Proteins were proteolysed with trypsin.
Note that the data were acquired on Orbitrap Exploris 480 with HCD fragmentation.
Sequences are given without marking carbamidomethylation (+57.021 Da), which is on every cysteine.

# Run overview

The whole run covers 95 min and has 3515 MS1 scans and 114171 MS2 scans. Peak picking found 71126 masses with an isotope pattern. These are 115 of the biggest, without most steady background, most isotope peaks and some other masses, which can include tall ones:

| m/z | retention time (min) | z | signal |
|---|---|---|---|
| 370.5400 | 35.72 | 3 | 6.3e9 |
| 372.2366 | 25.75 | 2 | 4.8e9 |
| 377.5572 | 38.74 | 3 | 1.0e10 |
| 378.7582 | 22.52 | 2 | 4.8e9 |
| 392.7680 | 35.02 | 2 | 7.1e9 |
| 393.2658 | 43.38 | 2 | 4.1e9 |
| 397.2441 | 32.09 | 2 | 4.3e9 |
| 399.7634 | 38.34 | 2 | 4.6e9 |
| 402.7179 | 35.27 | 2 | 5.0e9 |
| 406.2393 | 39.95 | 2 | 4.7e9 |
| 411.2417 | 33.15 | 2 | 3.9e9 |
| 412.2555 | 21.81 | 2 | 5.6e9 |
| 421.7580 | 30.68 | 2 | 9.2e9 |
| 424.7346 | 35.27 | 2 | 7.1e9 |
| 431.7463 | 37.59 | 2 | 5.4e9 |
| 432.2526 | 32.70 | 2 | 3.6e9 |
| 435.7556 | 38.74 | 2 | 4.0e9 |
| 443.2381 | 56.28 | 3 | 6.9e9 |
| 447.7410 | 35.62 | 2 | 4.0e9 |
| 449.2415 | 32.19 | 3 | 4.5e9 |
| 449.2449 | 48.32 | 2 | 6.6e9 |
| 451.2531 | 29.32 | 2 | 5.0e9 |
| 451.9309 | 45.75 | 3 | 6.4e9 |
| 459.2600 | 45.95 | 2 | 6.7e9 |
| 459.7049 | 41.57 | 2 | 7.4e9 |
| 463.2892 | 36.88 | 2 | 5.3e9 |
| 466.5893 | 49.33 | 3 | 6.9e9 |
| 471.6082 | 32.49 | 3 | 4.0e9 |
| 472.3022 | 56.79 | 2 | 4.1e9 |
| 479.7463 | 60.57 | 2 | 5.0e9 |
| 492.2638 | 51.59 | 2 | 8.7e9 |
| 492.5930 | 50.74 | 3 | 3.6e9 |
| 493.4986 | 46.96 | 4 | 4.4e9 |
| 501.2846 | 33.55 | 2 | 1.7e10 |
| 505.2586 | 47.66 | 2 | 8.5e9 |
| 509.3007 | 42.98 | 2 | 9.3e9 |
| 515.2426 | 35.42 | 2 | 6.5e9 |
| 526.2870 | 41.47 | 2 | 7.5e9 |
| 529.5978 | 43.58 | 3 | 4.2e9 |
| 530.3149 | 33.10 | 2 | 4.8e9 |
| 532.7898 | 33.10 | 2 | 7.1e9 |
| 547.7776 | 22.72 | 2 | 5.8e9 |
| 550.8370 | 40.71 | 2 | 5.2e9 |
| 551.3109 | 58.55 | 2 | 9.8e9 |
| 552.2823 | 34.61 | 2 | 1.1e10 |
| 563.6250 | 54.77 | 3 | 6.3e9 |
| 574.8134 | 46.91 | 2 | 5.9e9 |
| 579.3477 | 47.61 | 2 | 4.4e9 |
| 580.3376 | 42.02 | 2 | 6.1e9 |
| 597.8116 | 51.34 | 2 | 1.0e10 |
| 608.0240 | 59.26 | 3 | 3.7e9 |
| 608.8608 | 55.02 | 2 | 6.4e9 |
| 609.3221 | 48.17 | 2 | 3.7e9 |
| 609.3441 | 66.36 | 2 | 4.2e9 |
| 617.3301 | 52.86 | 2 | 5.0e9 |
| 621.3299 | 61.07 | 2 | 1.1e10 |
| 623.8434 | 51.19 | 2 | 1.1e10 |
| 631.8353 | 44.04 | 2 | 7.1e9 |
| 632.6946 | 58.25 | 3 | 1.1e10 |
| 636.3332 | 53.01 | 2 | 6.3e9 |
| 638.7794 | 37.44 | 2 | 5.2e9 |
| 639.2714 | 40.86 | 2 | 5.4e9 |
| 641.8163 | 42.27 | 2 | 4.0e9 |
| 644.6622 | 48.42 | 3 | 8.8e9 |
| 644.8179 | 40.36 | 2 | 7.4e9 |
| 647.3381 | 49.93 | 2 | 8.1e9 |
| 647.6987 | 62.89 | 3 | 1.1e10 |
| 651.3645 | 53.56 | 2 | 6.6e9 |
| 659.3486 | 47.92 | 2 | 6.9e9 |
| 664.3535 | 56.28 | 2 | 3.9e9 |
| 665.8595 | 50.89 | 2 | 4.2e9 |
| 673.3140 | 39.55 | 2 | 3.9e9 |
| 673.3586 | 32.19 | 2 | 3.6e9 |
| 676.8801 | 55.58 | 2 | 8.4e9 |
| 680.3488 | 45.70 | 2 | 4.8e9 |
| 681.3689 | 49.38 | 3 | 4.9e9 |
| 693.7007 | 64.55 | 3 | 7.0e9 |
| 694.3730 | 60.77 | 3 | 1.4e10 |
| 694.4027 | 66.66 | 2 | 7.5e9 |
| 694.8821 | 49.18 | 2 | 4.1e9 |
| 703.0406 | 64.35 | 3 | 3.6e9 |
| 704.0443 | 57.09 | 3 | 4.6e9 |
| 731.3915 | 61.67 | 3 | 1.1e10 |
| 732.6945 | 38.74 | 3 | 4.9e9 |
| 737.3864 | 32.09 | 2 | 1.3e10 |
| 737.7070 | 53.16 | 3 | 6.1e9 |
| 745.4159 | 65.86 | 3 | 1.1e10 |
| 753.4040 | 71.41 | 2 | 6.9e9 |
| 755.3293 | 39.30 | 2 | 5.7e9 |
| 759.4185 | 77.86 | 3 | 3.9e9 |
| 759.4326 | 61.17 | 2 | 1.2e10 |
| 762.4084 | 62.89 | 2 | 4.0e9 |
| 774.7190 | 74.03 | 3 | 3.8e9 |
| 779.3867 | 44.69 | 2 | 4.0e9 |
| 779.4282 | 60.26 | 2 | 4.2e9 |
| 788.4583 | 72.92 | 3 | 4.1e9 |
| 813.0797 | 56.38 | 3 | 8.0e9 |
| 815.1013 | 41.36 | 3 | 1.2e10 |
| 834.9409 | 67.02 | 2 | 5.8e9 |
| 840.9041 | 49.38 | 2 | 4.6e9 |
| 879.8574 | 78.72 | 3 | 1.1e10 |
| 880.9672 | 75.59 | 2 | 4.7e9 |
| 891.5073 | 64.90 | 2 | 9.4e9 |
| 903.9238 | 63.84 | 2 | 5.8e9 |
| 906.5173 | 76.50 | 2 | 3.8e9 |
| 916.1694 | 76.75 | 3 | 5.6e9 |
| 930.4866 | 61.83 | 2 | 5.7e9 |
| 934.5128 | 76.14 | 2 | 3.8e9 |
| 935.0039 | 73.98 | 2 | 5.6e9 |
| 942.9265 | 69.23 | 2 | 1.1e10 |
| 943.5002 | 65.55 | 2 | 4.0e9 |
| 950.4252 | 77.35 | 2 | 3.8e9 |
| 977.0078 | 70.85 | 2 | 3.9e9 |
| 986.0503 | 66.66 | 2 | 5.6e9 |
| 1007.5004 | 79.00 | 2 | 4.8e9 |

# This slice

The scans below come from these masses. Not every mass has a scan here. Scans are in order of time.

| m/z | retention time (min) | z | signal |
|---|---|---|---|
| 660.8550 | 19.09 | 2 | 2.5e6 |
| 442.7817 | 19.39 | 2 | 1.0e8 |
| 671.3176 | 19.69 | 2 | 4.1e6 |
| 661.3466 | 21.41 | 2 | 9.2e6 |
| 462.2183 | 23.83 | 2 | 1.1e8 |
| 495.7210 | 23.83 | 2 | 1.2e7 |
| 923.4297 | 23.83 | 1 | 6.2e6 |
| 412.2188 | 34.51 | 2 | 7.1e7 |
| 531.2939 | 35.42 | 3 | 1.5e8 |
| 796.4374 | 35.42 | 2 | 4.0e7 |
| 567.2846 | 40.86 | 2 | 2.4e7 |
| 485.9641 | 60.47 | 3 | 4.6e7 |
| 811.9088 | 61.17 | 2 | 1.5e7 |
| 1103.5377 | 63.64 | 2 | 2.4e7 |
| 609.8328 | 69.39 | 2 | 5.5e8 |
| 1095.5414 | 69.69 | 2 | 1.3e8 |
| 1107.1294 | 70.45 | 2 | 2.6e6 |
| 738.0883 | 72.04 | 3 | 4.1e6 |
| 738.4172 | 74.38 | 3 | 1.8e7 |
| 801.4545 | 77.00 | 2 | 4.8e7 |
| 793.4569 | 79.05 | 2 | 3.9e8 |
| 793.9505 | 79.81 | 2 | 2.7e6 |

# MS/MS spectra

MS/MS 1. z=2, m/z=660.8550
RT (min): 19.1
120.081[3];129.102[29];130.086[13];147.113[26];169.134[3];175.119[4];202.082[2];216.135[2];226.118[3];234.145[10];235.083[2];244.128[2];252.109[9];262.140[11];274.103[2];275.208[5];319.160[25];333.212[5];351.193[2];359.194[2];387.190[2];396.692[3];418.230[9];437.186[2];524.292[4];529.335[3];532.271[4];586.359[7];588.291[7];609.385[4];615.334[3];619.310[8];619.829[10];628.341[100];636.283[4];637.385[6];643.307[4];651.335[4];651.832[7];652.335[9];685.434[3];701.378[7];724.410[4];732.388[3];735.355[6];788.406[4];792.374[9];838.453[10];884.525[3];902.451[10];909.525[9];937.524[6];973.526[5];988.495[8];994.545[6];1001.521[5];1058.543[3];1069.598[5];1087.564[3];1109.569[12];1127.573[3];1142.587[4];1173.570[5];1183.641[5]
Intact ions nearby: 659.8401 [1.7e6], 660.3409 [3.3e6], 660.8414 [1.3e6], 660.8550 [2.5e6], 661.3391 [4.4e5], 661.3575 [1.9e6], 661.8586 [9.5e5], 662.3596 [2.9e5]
Likeliest peptide: HNGQAQVGPVVSK
Probability: 99%
Matched peaks: 129.102: y(1)-H2O, 130.086: y(1)-NH3, 147.113: y(1), 216.135: y(2)-H2O, 234.145: y(2), 235.083: b(2)-NH3, 252.109: b(2), 333.212: y(3), 396.692: b(8)^2, 437.186: b(4), 529.335: y(5), 586.359: y(6), 636.283: b(6), 652.335: p-NH3^2, 735.355: b(7), 792.374: b(8), 884.525: y(9), 988.495: b(10), 1069.598: y(11), 1087.564: b(11), 1183.641: y(12)

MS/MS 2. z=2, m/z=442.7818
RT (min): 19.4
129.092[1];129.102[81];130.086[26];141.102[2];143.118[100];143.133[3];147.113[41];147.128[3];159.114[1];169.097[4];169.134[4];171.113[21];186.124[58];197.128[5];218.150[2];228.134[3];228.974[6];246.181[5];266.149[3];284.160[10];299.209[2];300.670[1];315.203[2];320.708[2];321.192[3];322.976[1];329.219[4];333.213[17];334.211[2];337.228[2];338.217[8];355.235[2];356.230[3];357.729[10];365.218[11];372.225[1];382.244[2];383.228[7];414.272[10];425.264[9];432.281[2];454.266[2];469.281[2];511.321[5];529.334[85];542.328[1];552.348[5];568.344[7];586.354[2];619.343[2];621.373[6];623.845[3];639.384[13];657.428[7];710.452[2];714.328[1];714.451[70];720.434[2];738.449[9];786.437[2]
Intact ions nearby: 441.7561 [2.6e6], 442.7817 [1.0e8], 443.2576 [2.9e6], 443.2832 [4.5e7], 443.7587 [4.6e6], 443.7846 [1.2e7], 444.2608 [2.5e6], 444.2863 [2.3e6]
Likeliest peptide: GLGKPVSVK
Probability: 99%
Matched peaks: 129.102: y(1)-H2O, 130.086: y(1)-NH3, 143.118: a(2), 147.113: y(1), 169.134: PV-CO internal, 171.113: b(2), 186.124: GK internal, 197.128: PV internal, 228.134: b(3), 246.181: y(2), 266.149: PVS-H2O internal, 284.160: PVS internal, 299.209: LGK internal, 315.203: y(3)-H2O, 320.708: y(6)-NH3^2, 329.219: y(6)^2, 333.213: y(3), 338.217: b(4)-H2O, 356.230: b(4), 357.729: y(7)^2, 382.244: GKPV internal, 383.228: PVSV internal, 414.272: y(8)^2, 432.281: y(4), 511.321: y(5)-H2O, 529.334: y(5), 552.348: b(6), 621.373: b(7)-H2O, 639.384: b(7), 657.428: y(6), 710.452: a(8), 714.451: y(7), 720.434: b(8)-H2O, 738.449: b(8)

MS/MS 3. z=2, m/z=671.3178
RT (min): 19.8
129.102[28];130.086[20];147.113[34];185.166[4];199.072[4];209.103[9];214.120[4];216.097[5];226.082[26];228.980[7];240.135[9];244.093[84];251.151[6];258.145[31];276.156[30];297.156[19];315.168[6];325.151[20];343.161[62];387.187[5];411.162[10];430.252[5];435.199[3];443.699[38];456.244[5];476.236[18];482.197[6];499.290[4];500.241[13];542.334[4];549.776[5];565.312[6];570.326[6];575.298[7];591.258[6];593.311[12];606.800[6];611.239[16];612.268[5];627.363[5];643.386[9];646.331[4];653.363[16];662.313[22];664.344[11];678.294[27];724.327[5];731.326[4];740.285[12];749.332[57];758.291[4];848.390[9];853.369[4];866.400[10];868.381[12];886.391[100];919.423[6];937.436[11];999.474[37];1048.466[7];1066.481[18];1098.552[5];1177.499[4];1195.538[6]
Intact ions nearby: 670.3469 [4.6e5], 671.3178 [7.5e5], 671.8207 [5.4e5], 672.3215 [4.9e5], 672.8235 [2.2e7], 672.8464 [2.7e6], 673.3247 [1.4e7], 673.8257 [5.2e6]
Likeliest peptide: ENVIHASDAEEK
Probability: 99%
Matched peaks: 129.102: y(1)-H2O, 130.086: y(1)-NH3, 147.113: y(1), 209.103: HA internal, 214.120: NV internal, 216.097: a(2), 226.082: b(2)-H2O, 244.093: b(2), 251.151: IH internal, 258.145: y(2)-H2O, 276.156: y(2), 315.168: a(3), 325.151: b(3)-H2O, 343.161: b(3), 387.187: y(3)-H2O, 411.162: HASD internal, 443.699: y(8)^2, 456.244: b(4), 476.236: y(4), 500.241: y(9)^2, 549.776: y(10)^2, 575.298: b(5)-H2O, 591.258: y(5), 606.800: y(11)^2, 646.331: b(6)-H2O, 662.313: p-H2O^2, 664.344: b(6), 678.294: y(6), 731.326: y(7)-H2O, 749.332: y(7), 848.390: b(8)-H2O, 866.400: b(8), 868.381: y(8)-H2O, 886.391: y(8), 919.423: b(9)-H2O, 937.436: b(9), 999.474: y(9), 1048.466: b(10)-H2O, 1066.481: b(10), 1098.552: y(10)

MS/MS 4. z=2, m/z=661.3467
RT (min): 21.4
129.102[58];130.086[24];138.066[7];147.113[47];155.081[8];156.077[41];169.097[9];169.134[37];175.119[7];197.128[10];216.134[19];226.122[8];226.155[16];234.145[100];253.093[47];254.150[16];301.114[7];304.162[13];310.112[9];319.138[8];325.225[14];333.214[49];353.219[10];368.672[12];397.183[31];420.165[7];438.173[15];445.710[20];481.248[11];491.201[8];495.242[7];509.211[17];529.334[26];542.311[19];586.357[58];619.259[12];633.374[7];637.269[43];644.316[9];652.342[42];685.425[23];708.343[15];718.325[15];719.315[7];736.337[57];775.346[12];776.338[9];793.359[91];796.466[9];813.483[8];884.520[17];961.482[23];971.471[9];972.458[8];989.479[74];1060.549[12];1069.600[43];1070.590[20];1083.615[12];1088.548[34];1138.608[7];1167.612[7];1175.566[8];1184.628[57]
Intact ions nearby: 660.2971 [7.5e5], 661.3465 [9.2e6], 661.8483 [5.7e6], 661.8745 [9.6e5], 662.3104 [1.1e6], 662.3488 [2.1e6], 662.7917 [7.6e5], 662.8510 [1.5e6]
Against scan 1, the neutral mass is about 0.98 Da heavier. The peaks in common include that scan's y(1), y(2), y(3), y(5), y(6), y(9) and y(11). Shifted by that mass: that scan's b(2) to 253.093, b(4) to 438.173, b(6) to 637.269, b(7) to 736.337, b(8) to 793.359.
Likeliest peptide: HN(deam)GQAQVGPVVSK
Probability: 99%
Matched peaks: 129.102: y(1)-H2O, 130.086: y(1)-NH3, 147.113: y(1), 155.081: GP internal, 169.134: PV-CO internal, 197.128: PV internal, 216.134: y(2)-H2O, 234.145: y(2), 253.093: b(2), 254.150: VGP internal, 301.114: N(deam)GQ internal, 310.112: b(3), 319.138: b(6)^2, 333.214: y(3), 353.219: VGPV internal, 368.672: b(7)^2, 397.183: b(8)^2, 420.165: b(4)-H2O, 438.173: b(4), 445.710: b(9)^2, 491.201: b(5)-H2O, 495.242: b(10)^2, 509.211: b(5), 529.334: y(5), 586.357: y(6), 619.259: b(6)-H2O, 637.269: b(6), 652.342: p-H2O^2, 685.425: y(7), 708.343: a(7), 718.325: b(7)-H2O, 719.315: b(7)-NH3, 736.337: b(7), 775.346: b(8)-H2O, 776.338: b(8)-NH3, 793.359: b(8), 813.483: y(8), 884.520: y(9), 961.482: a(10), 971.471: b(10)-H2O, 972.458: b(10)-NH3, 989.479: b(10), 1060.549: a(11), 1069.600: y(11), 1088.548: b(11), 1184.628: y(12)

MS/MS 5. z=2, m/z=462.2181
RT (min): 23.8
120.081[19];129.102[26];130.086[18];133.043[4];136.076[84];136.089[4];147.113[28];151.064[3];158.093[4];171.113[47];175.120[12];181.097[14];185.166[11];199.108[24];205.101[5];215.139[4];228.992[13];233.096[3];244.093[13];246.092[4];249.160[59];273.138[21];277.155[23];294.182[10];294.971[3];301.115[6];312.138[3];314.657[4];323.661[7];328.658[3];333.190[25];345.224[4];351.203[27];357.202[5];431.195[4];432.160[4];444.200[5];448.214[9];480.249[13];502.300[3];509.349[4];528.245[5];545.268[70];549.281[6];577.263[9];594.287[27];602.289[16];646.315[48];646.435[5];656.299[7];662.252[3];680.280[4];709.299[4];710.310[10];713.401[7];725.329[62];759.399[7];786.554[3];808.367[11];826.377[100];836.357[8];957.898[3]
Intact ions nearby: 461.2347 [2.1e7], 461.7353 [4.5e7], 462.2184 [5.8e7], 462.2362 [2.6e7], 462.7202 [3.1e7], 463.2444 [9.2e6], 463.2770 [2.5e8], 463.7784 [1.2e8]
Likeliest peptide: PTMNEGFK
Probability: 99%
Matched peaks: 120.081: Imm-F, 129.102: y(1)-H2O, 130.086: y(1)-NH3, 147.113: y(1), 171.113: a(2), 181.097: b(2)-H2O, 199.108: b(2), 205.101: TM-CO internal, 233.096: TM internal, 244.093: NE internal, 246.092: MN internal, 277.155: y(2)-NH3, 294.182: y(2), 301.115: NEG internal, 312.138: b(3)-H2O, 333.190: y(3)-H2O, 351.203: y(3), 480.249: y(4), 577.263: y(5)-NH3, 594.287: y(5), 725.329: y(6), 808.367: y(7)-H2O, 826.377: y(7)

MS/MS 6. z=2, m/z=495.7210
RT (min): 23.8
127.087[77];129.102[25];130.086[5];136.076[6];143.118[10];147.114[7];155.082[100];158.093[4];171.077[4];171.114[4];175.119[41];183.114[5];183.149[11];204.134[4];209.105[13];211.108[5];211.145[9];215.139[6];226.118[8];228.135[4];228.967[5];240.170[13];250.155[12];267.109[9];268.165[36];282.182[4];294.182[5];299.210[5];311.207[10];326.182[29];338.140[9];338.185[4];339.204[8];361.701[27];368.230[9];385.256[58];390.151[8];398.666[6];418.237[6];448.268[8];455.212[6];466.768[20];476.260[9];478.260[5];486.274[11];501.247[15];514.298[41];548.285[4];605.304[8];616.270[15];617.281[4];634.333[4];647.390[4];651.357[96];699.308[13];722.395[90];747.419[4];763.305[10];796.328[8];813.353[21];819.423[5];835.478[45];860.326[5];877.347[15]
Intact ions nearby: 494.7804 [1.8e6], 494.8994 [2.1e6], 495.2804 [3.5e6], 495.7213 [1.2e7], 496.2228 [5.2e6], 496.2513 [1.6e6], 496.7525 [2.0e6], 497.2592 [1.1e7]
Likeliest peptide: INM(ox)DYYR
Probability: 90%
Matched peaks: 136.076: Imm-Y, 158.093: y(1)-NH3, 175.119: y(1), 211.108: b(2)-NH3, 228.135: b(2), 338.185: y(2), 501.247: y(3), 616.270: y(4), 699.308: y(5)-CH4SO, 763.305: y(5), 813.353: y(6)-CH4SO, 860.326: y(6)-NH3, 877.347: y(6)

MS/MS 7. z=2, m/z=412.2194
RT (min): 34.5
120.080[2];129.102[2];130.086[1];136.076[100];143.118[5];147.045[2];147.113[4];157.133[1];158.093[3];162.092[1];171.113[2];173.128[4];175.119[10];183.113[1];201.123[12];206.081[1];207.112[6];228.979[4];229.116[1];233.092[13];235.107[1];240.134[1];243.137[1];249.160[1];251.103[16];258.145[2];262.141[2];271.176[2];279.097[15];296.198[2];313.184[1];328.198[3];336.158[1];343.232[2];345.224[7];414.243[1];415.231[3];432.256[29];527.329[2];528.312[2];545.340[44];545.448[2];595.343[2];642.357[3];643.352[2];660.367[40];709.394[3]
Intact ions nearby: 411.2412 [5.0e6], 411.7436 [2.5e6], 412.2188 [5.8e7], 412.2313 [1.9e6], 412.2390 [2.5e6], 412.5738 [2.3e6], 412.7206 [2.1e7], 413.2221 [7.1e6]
Likeliest peptide: YDLSGIR
Probability: 90%
Matched peaks: 136.076: Imm-Y, 143.118: GI-CO internal, 158.093: y(1)-NH3, 171.113: GI internal, 173.128: LS-CO internal, 175.119: y(1), 183.113: LS-H2O internal, 201.123: LS internal, 229.116: DL internal, 240.134: LSG-H2O internal, 251.103: a(2), 258.145: LSG internal, 271.176: y(2)-NH3, 279.097: b(2), 328.198: y(3)-NH3, 345.224: y(3), 414.243: y(4)-H2O, 415.231: y(4)-NH3, 432.256: y(4), 527.329: y(5)-H2O, 528.312: y(5)-NH3, 545.340: y(5), 642.357: y(6)-H2O, 660.367: y(6)

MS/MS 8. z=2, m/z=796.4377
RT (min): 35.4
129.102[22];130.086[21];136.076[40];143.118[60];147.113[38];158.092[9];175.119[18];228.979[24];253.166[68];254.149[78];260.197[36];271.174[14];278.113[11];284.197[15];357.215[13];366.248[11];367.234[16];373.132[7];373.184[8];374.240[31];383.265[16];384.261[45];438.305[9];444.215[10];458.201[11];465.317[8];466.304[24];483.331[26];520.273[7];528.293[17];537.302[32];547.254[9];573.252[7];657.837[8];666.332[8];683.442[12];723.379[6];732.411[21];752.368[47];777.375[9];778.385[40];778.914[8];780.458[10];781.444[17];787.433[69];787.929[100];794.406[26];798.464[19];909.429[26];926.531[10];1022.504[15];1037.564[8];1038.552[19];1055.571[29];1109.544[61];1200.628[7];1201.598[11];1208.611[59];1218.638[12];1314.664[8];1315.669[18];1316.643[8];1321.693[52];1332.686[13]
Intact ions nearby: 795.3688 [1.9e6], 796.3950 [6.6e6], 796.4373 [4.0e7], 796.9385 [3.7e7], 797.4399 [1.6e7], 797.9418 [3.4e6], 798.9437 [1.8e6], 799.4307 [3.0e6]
Likeliest peptide: QK(me)IVSIDQEYNLK
Probability: 90%
Matched peaks: 129.102: y(1)-H2O, 130.086: y(1)-NH3, 136.076: Imm-Y, 147.113: y(1), 253.166: b(2)-H2O, 254.149: b(2)-NH3, 260.197: y(2), 271.174: b(2), 278.113: YN internal, 357.215: y(3)-NH3, 366.248: b(3)-H2O, 367.234: b(3)-NH3, 374.240: y(3), 384.261: b(3), 465.317: b(4)-H2O, 466.304: b(4)-NH3, 483.331: b(4), 520.273: y(4)-NH3, 528.293: b(9)^2, 537.302: y(4), 657.837: b(11)-H2O^2, 683.442: b(6), 723.379: b(12)^2, 732.411: y(12)^2, 777.375: y(6)-NH3, 780.458: b(7)-H2O, 781.444: b(7)-NH3, 787.433: p-H2O^2, 787.929: p-NH3^2, 794.406: y(6), 798.464: b(7), 909.429: y(7), 926.531: b(8), 1022.504: y(8), 1037.564: b(9)-H2O, 1038.552: b(9)-NH3, 1055.571: b(9), 1109.544: y(9), 1200.628: b(10)-H2O, 1201.598: b(10)-NH3, 1208.611: y(10), 1218.638: b(10), 1314.664: b(11)-H2O, 1315.669: b(11)-NH3, 1321.693: y(11), 1332.686: b(11)

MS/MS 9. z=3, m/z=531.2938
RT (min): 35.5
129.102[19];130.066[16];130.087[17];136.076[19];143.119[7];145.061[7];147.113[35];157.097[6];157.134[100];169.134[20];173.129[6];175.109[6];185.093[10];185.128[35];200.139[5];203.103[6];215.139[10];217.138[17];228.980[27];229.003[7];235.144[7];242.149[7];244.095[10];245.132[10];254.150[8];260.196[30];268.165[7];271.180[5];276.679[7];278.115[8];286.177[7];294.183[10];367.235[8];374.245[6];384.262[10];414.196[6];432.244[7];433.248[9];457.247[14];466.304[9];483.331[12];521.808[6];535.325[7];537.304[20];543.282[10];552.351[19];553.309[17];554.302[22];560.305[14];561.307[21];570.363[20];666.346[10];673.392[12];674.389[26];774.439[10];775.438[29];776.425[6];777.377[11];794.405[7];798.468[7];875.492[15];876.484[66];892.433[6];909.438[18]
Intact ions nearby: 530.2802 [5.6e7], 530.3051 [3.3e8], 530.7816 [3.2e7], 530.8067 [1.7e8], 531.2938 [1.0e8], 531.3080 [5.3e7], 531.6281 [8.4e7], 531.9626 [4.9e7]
The same neutral mass as scan 8, in a different charge state and at about the same time. Recurring here: scan 8's b(4), b(7), y(1), y(2), y(3), y(4), y(6) and y(7).
Likeliest peptide: QK(me)IVSIDQEYNLK
Probability: 90%
Matched peaks: 129.102: y(1)-H2O, 130.087: y(1)-NH3, 136.076: Imm-Y, 147.113: y(1), 254.150: b(2)-NH3, 260.196: y(2), 271.180: b(2), 276.679: b(5)-H2O^2, 367.235: b(3)-NH3, 374.245: y(3), 384.262: b(3), 466.304: b(4)-NH3, 483.331: b(4), 537.304: y(4), 552.351: b(5)-H2O, 570.363: b(5), 666.346: y(5), 777.377: y(6)-NH3, 794.405: y(6), 798.468: b(7), 909.438: y(7)

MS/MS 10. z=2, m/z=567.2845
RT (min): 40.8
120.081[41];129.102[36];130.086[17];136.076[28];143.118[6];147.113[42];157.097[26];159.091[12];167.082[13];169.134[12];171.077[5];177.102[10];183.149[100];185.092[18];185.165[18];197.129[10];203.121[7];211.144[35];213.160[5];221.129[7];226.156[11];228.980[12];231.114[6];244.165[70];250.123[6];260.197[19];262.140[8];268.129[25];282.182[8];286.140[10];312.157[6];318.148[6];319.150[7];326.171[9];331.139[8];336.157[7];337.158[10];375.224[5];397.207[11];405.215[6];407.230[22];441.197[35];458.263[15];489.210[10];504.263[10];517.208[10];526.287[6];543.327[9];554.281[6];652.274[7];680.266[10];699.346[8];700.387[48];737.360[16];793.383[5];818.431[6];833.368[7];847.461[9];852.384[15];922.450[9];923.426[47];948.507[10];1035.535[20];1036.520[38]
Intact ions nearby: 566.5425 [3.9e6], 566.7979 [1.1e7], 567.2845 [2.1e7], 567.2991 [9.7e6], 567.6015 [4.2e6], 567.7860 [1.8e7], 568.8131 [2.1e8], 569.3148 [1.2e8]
Likeliest peptide: PLADSGWYPK
Probability: 99%
Matched peaks: 129.102: y(1)-H2O, 130.086: y(1)-NH3, 136.076: Imm-Y, 147.113: y(1), 159.091: Imm-W, 183.149: a(2), 211.144: b(2), 226.156: y(2)-H2O, 244.165: y(2), 282.182: b(3), 331.139: SGW internal, 397.207: b(4), 407.230: y(3), 737.360: y(6), 852.384: y(7), 923.426: y(8), 1036.520: y(9)

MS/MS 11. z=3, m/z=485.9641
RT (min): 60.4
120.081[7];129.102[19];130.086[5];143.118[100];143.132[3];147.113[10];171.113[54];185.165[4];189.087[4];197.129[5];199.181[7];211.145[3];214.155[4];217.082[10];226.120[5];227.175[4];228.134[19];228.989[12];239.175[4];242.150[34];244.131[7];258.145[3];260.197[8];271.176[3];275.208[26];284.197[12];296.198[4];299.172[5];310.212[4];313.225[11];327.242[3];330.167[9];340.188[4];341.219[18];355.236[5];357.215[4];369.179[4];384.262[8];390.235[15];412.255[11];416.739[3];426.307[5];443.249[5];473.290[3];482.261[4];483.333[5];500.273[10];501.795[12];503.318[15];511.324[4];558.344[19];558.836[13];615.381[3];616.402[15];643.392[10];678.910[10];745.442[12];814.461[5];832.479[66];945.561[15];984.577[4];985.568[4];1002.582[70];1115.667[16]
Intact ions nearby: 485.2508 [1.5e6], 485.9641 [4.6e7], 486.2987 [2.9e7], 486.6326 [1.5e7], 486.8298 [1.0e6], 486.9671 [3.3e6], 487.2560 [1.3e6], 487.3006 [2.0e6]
Likeliest peptide: VAGLLGISEILDKK
Probability: 99%
Matched peaks: 129.102: y(1)-H2O, 130.086: y(1)-NH3, 143.118: a(2), 147.113: y(1), 171.113: b(2), 189.087: SE-CO internal, 199.181: LL-CO internal, 217.082: SE internal, 227.175: LL internal, 228.134: b(3), 242.150: AGL internal, 244.131: DK internal, 258.145: GIS internal, 275.208: y(2), 284.197: GLL internal, 313.225: a(4), 330.167: ISE internal, 341.219: b(4), 355.236: AGLL internal, 357.215: LDK internal, 390.235: y(3), 416.739: y(7)^2, 443.249: ISEI internal, 483.333: a(6), 501.795: y(9)^2, 503.318: y(4), 511.324: b(6), 616.402: y(5), 643.392: y(12)^2, 678.910: y(13)^2, 745.442: y(6), 814.461: y(7)-H2O, 832.479: y(7), 945.561: y(8), 984.577: y(9)-H2O, 1002.582: y(9), 1115.667: y(10)

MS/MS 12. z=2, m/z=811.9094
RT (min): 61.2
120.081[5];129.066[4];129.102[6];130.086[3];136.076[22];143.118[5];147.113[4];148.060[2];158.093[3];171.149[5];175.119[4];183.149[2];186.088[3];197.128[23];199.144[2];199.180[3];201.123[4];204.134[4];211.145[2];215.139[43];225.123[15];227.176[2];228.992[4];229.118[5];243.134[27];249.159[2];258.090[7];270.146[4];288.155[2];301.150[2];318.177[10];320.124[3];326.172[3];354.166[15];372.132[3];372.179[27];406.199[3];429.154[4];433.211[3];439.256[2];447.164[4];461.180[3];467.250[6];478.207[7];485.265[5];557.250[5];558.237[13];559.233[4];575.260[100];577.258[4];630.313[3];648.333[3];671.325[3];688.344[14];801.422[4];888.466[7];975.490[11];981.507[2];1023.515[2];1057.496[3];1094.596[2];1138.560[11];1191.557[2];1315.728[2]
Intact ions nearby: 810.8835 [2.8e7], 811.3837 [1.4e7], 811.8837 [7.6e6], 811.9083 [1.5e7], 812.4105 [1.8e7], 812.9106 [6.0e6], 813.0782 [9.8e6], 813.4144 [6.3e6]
Likeliest peptide: unidentified

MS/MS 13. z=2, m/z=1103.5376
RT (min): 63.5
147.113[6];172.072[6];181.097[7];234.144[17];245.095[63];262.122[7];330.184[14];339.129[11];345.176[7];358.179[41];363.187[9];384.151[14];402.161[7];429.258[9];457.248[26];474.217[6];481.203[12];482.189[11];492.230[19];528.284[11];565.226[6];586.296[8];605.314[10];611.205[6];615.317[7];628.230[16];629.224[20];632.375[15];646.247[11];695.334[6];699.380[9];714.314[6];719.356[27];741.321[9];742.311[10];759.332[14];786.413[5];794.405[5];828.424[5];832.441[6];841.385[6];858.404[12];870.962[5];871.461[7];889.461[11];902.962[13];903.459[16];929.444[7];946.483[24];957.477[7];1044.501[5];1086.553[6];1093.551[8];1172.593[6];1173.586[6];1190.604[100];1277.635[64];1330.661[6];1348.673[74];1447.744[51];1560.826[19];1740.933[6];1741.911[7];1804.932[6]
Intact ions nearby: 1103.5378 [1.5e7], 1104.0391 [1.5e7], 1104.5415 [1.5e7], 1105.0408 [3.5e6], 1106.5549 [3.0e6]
Likeliest peptide: ETGNPM(ox)IVASPFGGINIEESK
Probability: 99%
Matched peaks: 147.113: y(1), 172.072: GN internal, 234.144: y(2), 245.095: PM(ox) internal, 345.176: y(3)-H2O, 358.179: PM(ox)I internal, 363.187: y(3), 384.151: b(4)-H2O, 402.161: b(4), 457.248: PM(ox)IV internal, 474.217: y(4)-H2O, 481.203: b(5)-H2O, 482.189: b(5)-NH3, 492.230: y(4), 528.284: PM(ox)IVA internal, 586.296: PFGGIN internal, 605.314: y(5), 615.317: PM(ox)IVAS internal, 629.224: b(6)-NH3, 646.247: b(6), 695.334: b(7)-CH4SO, 719.356: y(6), 741.321: b(7)-H2O, 742.311: b(7)-NH3, 759.332: b(7), 794.405: b(8)-CH4SO, 832.441: y(7), 858.404: b(8), 870.962: y(17)-CH4SO^2, 871.461: y(17)-CH4SO^2+i, 889.461: y(8), 902.962: y(17)^2, 903.459: y(17)^2+i, 929.444: b(9), 946.483: y(9), 1093.551: y(10), 1172.593: y(11)-H2O, 1173.586: y(11)-NH3, 1190.604: y(11), 1277.635: y(12), 1330.661: y(13)-H2O, 1348.673: y(13), 1447.744: y(14), 1560.826: y(15)

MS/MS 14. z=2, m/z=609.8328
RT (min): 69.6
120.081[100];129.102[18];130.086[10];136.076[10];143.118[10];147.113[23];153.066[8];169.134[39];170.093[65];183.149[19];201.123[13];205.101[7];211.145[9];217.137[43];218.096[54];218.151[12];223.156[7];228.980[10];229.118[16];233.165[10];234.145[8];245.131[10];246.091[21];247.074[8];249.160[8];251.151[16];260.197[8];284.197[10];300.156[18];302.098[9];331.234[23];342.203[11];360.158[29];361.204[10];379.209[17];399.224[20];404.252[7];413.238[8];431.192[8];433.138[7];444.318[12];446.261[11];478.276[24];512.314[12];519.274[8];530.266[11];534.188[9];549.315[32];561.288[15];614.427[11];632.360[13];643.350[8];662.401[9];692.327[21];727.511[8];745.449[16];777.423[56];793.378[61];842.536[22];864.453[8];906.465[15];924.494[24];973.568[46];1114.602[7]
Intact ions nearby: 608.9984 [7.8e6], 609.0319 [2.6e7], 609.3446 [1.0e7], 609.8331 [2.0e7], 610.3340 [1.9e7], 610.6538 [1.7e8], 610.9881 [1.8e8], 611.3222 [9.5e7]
Likeliest peptide: unidentified

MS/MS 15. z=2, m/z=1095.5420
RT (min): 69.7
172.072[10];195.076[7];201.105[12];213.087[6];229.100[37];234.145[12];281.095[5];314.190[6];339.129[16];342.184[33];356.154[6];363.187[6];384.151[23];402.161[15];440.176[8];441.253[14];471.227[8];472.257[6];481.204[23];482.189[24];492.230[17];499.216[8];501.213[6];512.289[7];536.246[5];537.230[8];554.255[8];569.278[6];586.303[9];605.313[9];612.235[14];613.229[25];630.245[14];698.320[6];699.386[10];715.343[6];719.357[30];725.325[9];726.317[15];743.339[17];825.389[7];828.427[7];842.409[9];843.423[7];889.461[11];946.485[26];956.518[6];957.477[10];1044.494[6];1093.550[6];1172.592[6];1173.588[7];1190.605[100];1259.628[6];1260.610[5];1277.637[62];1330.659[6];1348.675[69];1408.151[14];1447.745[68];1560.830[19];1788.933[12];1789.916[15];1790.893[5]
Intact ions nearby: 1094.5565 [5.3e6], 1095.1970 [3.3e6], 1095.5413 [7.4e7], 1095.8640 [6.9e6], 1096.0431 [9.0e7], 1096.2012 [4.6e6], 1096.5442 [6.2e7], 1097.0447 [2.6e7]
Against scan 13, the neutral mass is about 15.99 Da lighter. The peaks in common include that scan's y(8), y(9), y(10), y(11), y(12), y(13), y(14) and y(15). Shifted by that mass: scan 13's b(7) to 743.339, b(8) to 842.409.
Likeliest peptide: ETGNPMIVASPFGGINIEESK
Probability: 99%
Matched peaks: 172.072: GN internal, 201.105: PM-CO internal, 213.087: b(2)-H2O, 229.100: PM internal, 234.145: y(2), 342.184: PMI internal, 363.187: y(3), 384.151: b(4)-H2O, 402.161: b(4), 441.253: PMIV internal, 472.257: PFGGI internal, 481.204: b(5)-H2O, 482.189: b(5)-NH3, 492.230: y(4), 499.216: b(5), 512.289: PMIVA internal, 605.313: y(5), 613.229: b(6)-NH3, 715.343: a(7), 719.357: y(6), 725.325: b(7)-H2O, 726.317: b(7)-NH3, 743.339: b(7), 842.409: b(8), 889.461: y(8), 946.485: y(9), 1093.550: y(10), 1172.592: y(11)-H2O, 1173.588: y(11)-NH3, 1190.605: y(11), 1259.628: y(12)-H2O, 1260.610: y(12)-NH3, 1277.637: y(12), 1330.659: y(13)-H2O, 1348.675: y(13), 1447.745: y(14), 1560.830: y(15), 1788.933: y(17)

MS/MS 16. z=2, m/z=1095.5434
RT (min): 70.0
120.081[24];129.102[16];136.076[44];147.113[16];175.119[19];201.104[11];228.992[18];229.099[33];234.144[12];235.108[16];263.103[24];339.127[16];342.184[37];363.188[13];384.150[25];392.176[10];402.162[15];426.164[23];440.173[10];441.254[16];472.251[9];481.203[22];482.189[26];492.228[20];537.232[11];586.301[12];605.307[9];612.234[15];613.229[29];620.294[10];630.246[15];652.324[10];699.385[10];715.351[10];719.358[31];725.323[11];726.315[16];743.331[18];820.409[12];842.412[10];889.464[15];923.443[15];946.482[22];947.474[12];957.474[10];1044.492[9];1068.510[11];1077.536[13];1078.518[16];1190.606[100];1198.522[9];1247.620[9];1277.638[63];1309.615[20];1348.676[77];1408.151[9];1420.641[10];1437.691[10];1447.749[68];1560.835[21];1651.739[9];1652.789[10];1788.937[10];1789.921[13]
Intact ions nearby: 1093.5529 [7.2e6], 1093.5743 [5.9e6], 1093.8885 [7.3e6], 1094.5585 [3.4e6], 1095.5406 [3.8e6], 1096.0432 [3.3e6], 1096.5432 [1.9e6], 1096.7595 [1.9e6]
Same precursor as scan 15 and at about the same time. The peaks in common include scan 15's y(8), y(9), y(11), y(12), y(13), y(14), y(15) and y(17).
Likeliest peptide: ETGNPMIVASPFGGINIEESK
Probability: 99%
Matched peaks: 120.081: Imm-F, 129.102: y(1)-H2O, 147.113: y(1), 201.104: PM-CO internal, 229.099: PM internal, 234.144: y(2), 342.184: PMI internal, 363.188: y(3), 384.150: b(4)-H2O, 402.162: b(4), 441.254: PMIV internal, 481.203: b(5)-H2O, 482.189: b(5)-NH3, 492.228: y(4), 586.301: PFGGIN internal, 605.307: y(5), 612.234: b(6)-H2O, 613.229: b(6)-NH3, 630.246: b(6), 719.358: y(6), 725.323: b(7)-H2O, 726.315: b(7)-NH3, 743.331: b(7), 842.412: b(8), 889.464: y(8), 946.482: y(9), 1190.606: y(11), 1277.638: y(12), 1348.676: y(13), 1447.749: y(14), 1560.835: y(15), 1788.937: y(17)

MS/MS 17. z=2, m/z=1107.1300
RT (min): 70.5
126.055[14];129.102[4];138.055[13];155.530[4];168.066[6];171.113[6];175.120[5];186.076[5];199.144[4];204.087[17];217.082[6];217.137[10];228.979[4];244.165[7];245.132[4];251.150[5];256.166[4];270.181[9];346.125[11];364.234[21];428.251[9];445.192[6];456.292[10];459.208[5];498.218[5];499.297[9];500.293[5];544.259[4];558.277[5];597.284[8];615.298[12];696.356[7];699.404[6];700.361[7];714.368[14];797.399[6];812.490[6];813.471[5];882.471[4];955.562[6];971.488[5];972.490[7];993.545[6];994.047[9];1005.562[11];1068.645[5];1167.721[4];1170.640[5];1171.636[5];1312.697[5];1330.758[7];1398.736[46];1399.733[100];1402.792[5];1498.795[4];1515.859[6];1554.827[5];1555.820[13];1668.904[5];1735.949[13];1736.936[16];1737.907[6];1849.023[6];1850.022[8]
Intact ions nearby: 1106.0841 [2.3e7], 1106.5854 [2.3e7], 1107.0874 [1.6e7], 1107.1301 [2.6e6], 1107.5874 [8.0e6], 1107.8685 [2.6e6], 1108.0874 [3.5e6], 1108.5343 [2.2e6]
Likeliest peptide: LLHLGYNAYVLGETIVPAIR selected as M+1
Probability: 99%
Matched peaks: 175.120: y(1), 364.234: b(3), 456.292: y(4), 882.471: b(8), 955.562: y(9), 993.545: y(18)^2, 994.047: y(18)^2+i, 1068.645: y(10), 1167.721: y(11), 1330.758: y(12), 1515.859: y(14), 1735.949: y(16), 1849.023: y(17), 1850.022: y(17)+i

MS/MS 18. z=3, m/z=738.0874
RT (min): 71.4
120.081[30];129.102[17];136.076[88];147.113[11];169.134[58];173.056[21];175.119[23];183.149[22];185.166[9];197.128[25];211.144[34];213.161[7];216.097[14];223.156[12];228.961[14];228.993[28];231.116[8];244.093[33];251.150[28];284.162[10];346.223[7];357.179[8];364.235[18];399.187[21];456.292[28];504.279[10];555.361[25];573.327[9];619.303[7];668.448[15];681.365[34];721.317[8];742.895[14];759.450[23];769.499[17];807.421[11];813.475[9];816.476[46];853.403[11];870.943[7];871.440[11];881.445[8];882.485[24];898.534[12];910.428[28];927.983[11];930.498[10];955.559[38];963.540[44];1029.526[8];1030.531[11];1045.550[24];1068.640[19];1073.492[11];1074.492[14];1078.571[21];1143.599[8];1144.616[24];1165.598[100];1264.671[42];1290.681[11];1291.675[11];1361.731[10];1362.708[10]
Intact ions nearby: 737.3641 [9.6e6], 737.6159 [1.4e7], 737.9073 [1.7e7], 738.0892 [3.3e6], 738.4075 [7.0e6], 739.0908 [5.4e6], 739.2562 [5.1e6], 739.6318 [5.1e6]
Likeliest peptide: LLHLGYNAYVLGETIVPAIR
Probability: 99%
Matched peaks: 136.076: Imm-Y, 175.119: y(1), 346.223: b(3)-H2O, 364.235: b(3), 456.292: y(4), 555.361: y(5), 668.448: y(6), 769.499: y(7), 882.485: b(8), 898.534: y(8), 955.559: y(9), 1045.550: b(9), 1068.640: y(10), 1144.616: b(10)

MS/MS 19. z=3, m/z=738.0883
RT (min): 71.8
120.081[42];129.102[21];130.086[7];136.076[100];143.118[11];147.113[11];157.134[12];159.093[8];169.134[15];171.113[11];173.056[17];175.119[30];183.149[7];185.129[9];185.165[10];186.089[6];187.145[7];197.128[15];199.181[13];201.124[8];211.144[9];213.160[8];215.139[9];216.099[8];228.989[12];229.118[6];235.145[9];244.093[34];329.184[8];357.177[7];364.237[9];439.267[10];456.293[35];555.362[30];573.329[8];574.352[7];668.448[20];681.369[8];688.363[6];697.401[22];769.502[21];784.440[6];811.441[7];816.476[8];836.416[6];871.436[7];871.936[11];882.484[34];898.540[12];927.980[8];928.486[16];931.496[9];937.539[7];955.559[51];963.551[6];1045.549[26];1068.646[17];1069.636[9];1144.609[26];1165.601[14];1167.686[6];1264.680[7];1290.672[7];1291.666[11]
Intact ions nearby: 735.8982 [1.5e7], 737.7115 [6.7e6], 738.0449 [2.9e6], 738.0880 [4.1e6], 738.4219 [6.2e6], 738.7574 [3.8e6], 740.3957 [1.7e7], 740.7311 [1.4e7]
Same precursor as scan 18 and at about the same time. Shared peaks include scan 18's y(1), y(4), y(5), y(6), y(7), y(8), y(9) and y(10).
Likeliest peptide: LLHLGYNAYVLGETIVPAIR
Probability: 99%
Matched peaks: 136.076: Imm-Y, 143.118: LG-CO internal, 157.134: AI-CO internal, 169.134: VP-CO internal, 171.113: LG internal, 175.119: y(1), 185.129: AI internal, 185.165: VL-CO internal, 186.089: NA internal, 187.145: TI-CO internal, 197.128: VP internal, 199.181: a(2), 213.160: VL internal, 215.139: TI internal, 364.237: b(3), 439.267: y(4)-NH3, 456.293: y(4), 555.362: y(5), 668.448: y(6), 697.401: b(6), 769.502: y(7), 811.441: b(7), 882.484: b(8), 898.540: y(8), 937.539: y(9)-H2O, 955.559: y(9), 1045.549: b(9), 1068.646: y(10), 1144.609: b(10)

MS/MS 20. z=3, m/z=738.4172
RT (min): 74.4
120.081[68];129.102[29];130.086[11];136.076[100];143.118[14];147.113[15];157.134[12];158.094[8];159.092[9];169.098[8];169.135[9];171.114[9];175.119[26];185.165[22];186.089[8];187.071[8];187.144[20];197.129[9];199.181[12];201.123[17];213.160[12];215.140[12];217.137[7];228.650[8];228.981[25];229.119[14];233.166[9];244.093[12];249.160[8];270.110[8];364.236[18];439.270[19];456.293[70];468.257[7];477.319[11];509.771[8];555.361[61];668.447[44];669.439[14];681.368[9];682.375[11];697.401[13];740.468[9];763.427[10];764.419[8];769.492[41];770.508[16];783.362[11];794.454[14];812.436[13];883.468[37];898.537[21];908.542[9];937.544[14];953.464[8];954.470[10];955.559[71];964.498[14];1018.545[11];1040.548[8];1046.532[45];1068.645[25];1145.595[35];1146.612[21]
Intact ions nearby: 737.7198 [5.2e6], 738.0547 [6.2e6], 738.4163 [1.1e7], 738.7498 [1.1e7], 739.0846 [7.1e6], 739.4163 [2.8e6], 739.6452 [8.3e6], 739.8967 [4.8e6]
Compared with scan 19, this peptide measures about 0.99 Da heavier. The peaks in common include scan 19's y(1), y(4), y(5), y(6), y(7), y(8), y(9) and y(10). Shifted by that mass: that scan's b(7) to 812.436, b(8) to 883.468, b(9) to 1046.532, b(10) to 1145.595.
Likeliest peptide: LLHLGYN(deam)AYVLGETIVPAIR
Probability: 99%
Matched peaks: 136.076: Imm-Y, 143.118: LG-CO internal, 158.094: y(1)-NH3, 169.098: PA internal, 169.135: VP-CO internal, 171.114: LG internal, 175.119: y(1), 185.165: VL-CO internal, 187.071: N(deam)A internal, 187.144: TI-CO internal, 197.129: VP internal, 199.181: a(2), 213.160: VL internal, 215.140: TI internal, 228.650: y(4)^2, 364.236: b(3), 439.270: y(4)-NH3, 456.293: y(4), 477.319: b(4), 555.361: y(5), 668.447: y(6), 697.401: b(6), 769.492: y(7), 812.436: b(7), 883.468: b(8), 898.537: y(8), 937.544: y(9)-H2O, 955.559: y(9), 1046.532: b(9), 1068.645: y(10), 1145.595: b(10)

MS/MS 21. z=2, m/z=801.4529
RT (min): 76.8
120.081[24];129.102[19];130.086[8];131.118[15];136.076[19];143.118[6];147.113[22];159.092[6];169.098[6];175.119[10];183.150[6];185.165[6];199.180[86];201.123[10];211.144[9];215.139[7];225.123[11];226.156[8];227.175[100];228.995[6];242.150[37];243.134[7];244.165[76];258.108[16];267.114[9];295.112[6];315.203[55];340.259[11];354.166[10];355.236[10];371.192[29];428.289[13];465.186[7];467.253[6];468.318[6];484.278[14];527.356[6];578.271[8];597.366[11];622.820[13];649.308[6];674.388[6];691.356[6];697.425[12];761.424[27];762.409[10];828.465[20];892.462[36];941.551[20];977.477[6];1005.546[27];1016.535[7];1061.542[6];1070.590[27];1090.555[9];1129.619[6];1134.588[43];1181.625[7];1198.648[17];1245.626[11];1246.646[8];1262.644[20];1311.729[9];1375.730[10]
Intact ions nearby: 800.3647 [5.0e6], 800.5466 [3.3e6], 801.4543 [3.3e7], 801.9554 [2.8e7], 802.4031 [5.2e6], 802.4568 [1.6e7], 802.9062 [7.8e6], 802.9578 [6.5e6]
Likeliest peptide: LLLQELMSM(ox)VIAPK
Probability: 99%
Matched peaks: 129.102: y(1)-H2O, 130.086: y(1)-NH3, 147.113: y(1), 169.098: AP internal, 199.180: a(2), 215.139: EL-CO internal, 225.123: EL-H2O internal, 226.156: y(2)-H2O, 227.175: b(2), 242.150: LQ internal, 243.134: EL internal, 244.165: y(2), 258.108: QE internal, 315.203: y(3), 340.259: b(3), 355.236: LLQ internal, 371.192: LQE internal, 428.289: y(4), 465.186: MSM(ox)V internal, 468.318: b(4), 484.278: LLQE internal, 527.356: y(5), 597.366: b(5), 622.820: y(11)-H2O^2, 674.388: y(6), 697.425: y(7)-CH4SO, 761.424: y(7), 828.465: y(8)-CH4SO, 892.462: y(8), 941.551: y(9)-CH4SO, 1005.546: y(9), 1070.590: y(10)-CH4SO, 1134.588: y(10), 1198.648: y(11)-CH4SO, 1245.626: y(11)-NH3, 1262.644: y(11), 1311.729: y(12)-CH4SO, 1375.730: y(12)

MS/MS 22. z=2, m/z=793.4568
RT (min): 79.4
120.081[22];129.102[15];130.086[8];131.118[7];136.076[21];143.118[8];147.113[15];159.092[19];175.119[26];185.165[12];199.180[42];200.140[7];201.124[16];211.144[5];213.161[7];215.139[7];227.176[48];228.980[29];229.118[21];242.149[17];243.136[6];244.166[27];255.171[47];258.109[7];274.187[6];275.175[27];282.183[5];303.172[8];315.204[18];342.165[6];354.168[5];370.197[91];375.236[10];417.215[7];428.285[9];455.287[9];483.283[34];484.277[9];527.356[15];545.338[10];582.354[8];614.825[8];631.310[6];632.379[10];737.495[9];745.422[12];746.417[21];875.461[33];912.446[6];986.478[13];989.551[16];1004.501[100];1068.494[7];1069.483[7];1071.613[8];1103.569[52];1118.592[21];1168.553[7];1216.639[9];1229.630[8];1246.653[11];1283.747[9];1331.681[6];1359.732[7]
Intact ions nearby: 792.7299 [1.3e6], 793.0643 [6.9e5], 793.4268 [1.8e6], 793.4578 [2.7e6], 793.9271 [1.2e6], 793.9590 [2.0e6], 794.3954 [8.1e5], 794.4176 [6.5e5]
Relative to scan 21, the neutral mass is about 15.99 Da lighter. Recurring here: that scan's b(2), y(1), y(2), y(3), y(4) and y(5). Shifted by that mass: scan 21's y(7) to 745.422, y(9) to 989.551, y(10) to 1118.592, y(11) to 1246.653, y(12) to 1359.732.
Likeliest peptide: LLLQELMSMVIAPK
Probability: 99%
Matched peaks: 129.102: y(1)-H2O, 130.086: y(1)-NH3, 147.113: y(1), 199.180: a(2), 227.176: b(2), 244.166: y(2), 282.183: IAP internal, 315.204: y(3), 428.285: y(4), 484.277: LLQE internal, 527.356: y(5), 614.825: y(11)-H2O^2, 745.422: y(7), 989.551: y(9), 1118.592: y(10), 1229.630: y(11)-NH3, 1246.653: y(11), 1359.732: y(12)

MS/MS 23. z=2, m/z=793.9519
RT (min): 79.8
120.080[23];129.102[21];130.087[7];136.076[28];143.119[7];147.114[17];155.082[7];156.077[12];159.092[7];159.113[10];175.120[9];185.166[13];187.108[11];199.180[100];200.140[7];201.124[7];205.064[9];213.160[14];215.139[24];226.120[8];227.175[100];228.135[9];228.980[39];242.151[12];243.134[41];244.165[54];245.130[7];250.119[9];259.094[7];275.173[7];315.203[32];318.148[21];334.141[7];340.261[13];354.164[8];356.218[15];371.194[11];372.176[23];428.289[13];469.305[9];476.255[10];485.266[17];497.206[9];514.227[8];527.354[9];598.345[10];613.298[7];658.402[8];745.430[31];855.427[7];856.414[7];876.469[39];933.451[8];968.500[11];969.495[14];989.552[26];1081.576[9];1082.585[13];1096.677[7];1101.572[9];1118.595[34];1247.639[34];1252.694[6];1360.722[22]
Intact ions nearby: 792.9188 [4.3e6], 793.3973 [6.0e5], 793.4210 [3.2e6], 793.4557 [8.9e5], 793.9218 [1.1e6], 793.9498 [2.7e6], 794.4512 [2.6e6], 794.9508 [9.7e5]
Against scan 22, this peptide measures about 0.99 Da heavier. The peaks in common include that scan's y(1), y(2), y(3), y(4), y(5), y(7), y(9) and y(10). Moved by the same mass: scan 22's y(11) to 1247.639, y(12) to 1360.722.
Likeliest peptide: LLLQ(deam)ELMSMVIAPK
Probability: 99%
Matched peaks: 129.102: y(1)-H2O, 130.087: y(1)-NH3, 147.114: y(1), 185.166: VI-CO internal, 199.180: a(2), 213.160: VI internal, 215.139: LQ(deam)-CO internal, 227.175: b(2), 243.134: LQ(deam) internal, 244.165: y(2), 245.130: LM internal, 259.094: Q(deam)E internal, 315.203: y(3), 318.148: SMV internal, 340.261: b(3), 354.164: LQ(deam)E-H2O internal, 356.218: LLQ(deam) internal, 372.176: LQ(deam)E internal, 428.289: y(4), 469.305: b(4), 527.354: y(5), 598.345: b(5), 658.402: y(6), 745.430: y(7), 876.469: y(8), 989.552: y(9), 1101.572: y(10)-NH3, 1118.595: y(10), 1247.639: y(11), 1360.722: y(12)

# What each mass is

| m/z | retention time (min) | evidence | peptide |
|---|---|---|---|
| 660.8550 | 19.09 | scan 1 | HNGQAQVGPVVSK |
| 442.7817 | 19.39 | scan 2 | GLGKPVSVK |
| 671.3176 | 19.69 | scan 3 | ENVIHASDAEEK |
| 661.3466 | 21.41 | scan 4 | HN(deam)GQAQVGPVVSK |
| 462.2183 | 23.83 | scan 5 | PTMNEGFK |
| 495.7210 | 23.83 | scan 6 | INM(ox)DYYR |
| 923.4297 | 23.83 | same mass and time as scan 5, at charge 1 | PTMNEGFK |
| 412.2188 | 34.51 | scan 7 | YDLSGIR |
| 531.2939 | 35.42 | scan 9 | QK(me)IVSIDQEYNLK |
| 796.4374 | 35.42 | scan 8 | QK(me)IVSIDQEYNLK |
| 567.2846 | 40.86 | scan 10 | PLADSGWYPK |
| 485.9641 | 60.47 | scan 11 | VAGLLGISEILDKK |
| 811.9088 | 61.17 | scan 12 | unlabelled |
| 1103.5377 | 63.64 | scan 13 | ETGNPM(ox)IVASPFGGINIEESK |
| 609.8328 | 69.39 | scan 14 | unlabelled |
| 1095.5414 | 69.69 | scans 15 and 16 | ETGNPMIVASPFGGINIEESK |
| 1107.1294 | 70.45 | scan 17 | LLHLGYNAYVLGETIVPAIR selected as M+1 |
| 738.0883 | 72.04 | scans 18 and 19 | LLHLGYNAYVLGETIVPAIR |
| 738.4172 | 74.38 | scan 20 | LLHLGYN(deam)AYVLGETIVPAIR |
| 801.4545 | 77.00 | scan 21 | LLLQELMSM(ox)VIAPK |
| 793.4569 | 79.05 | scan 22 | LLLQELMSMVIAPK |
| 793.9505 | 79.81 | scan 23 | LLLQ(deam)ELMSMVIAPK |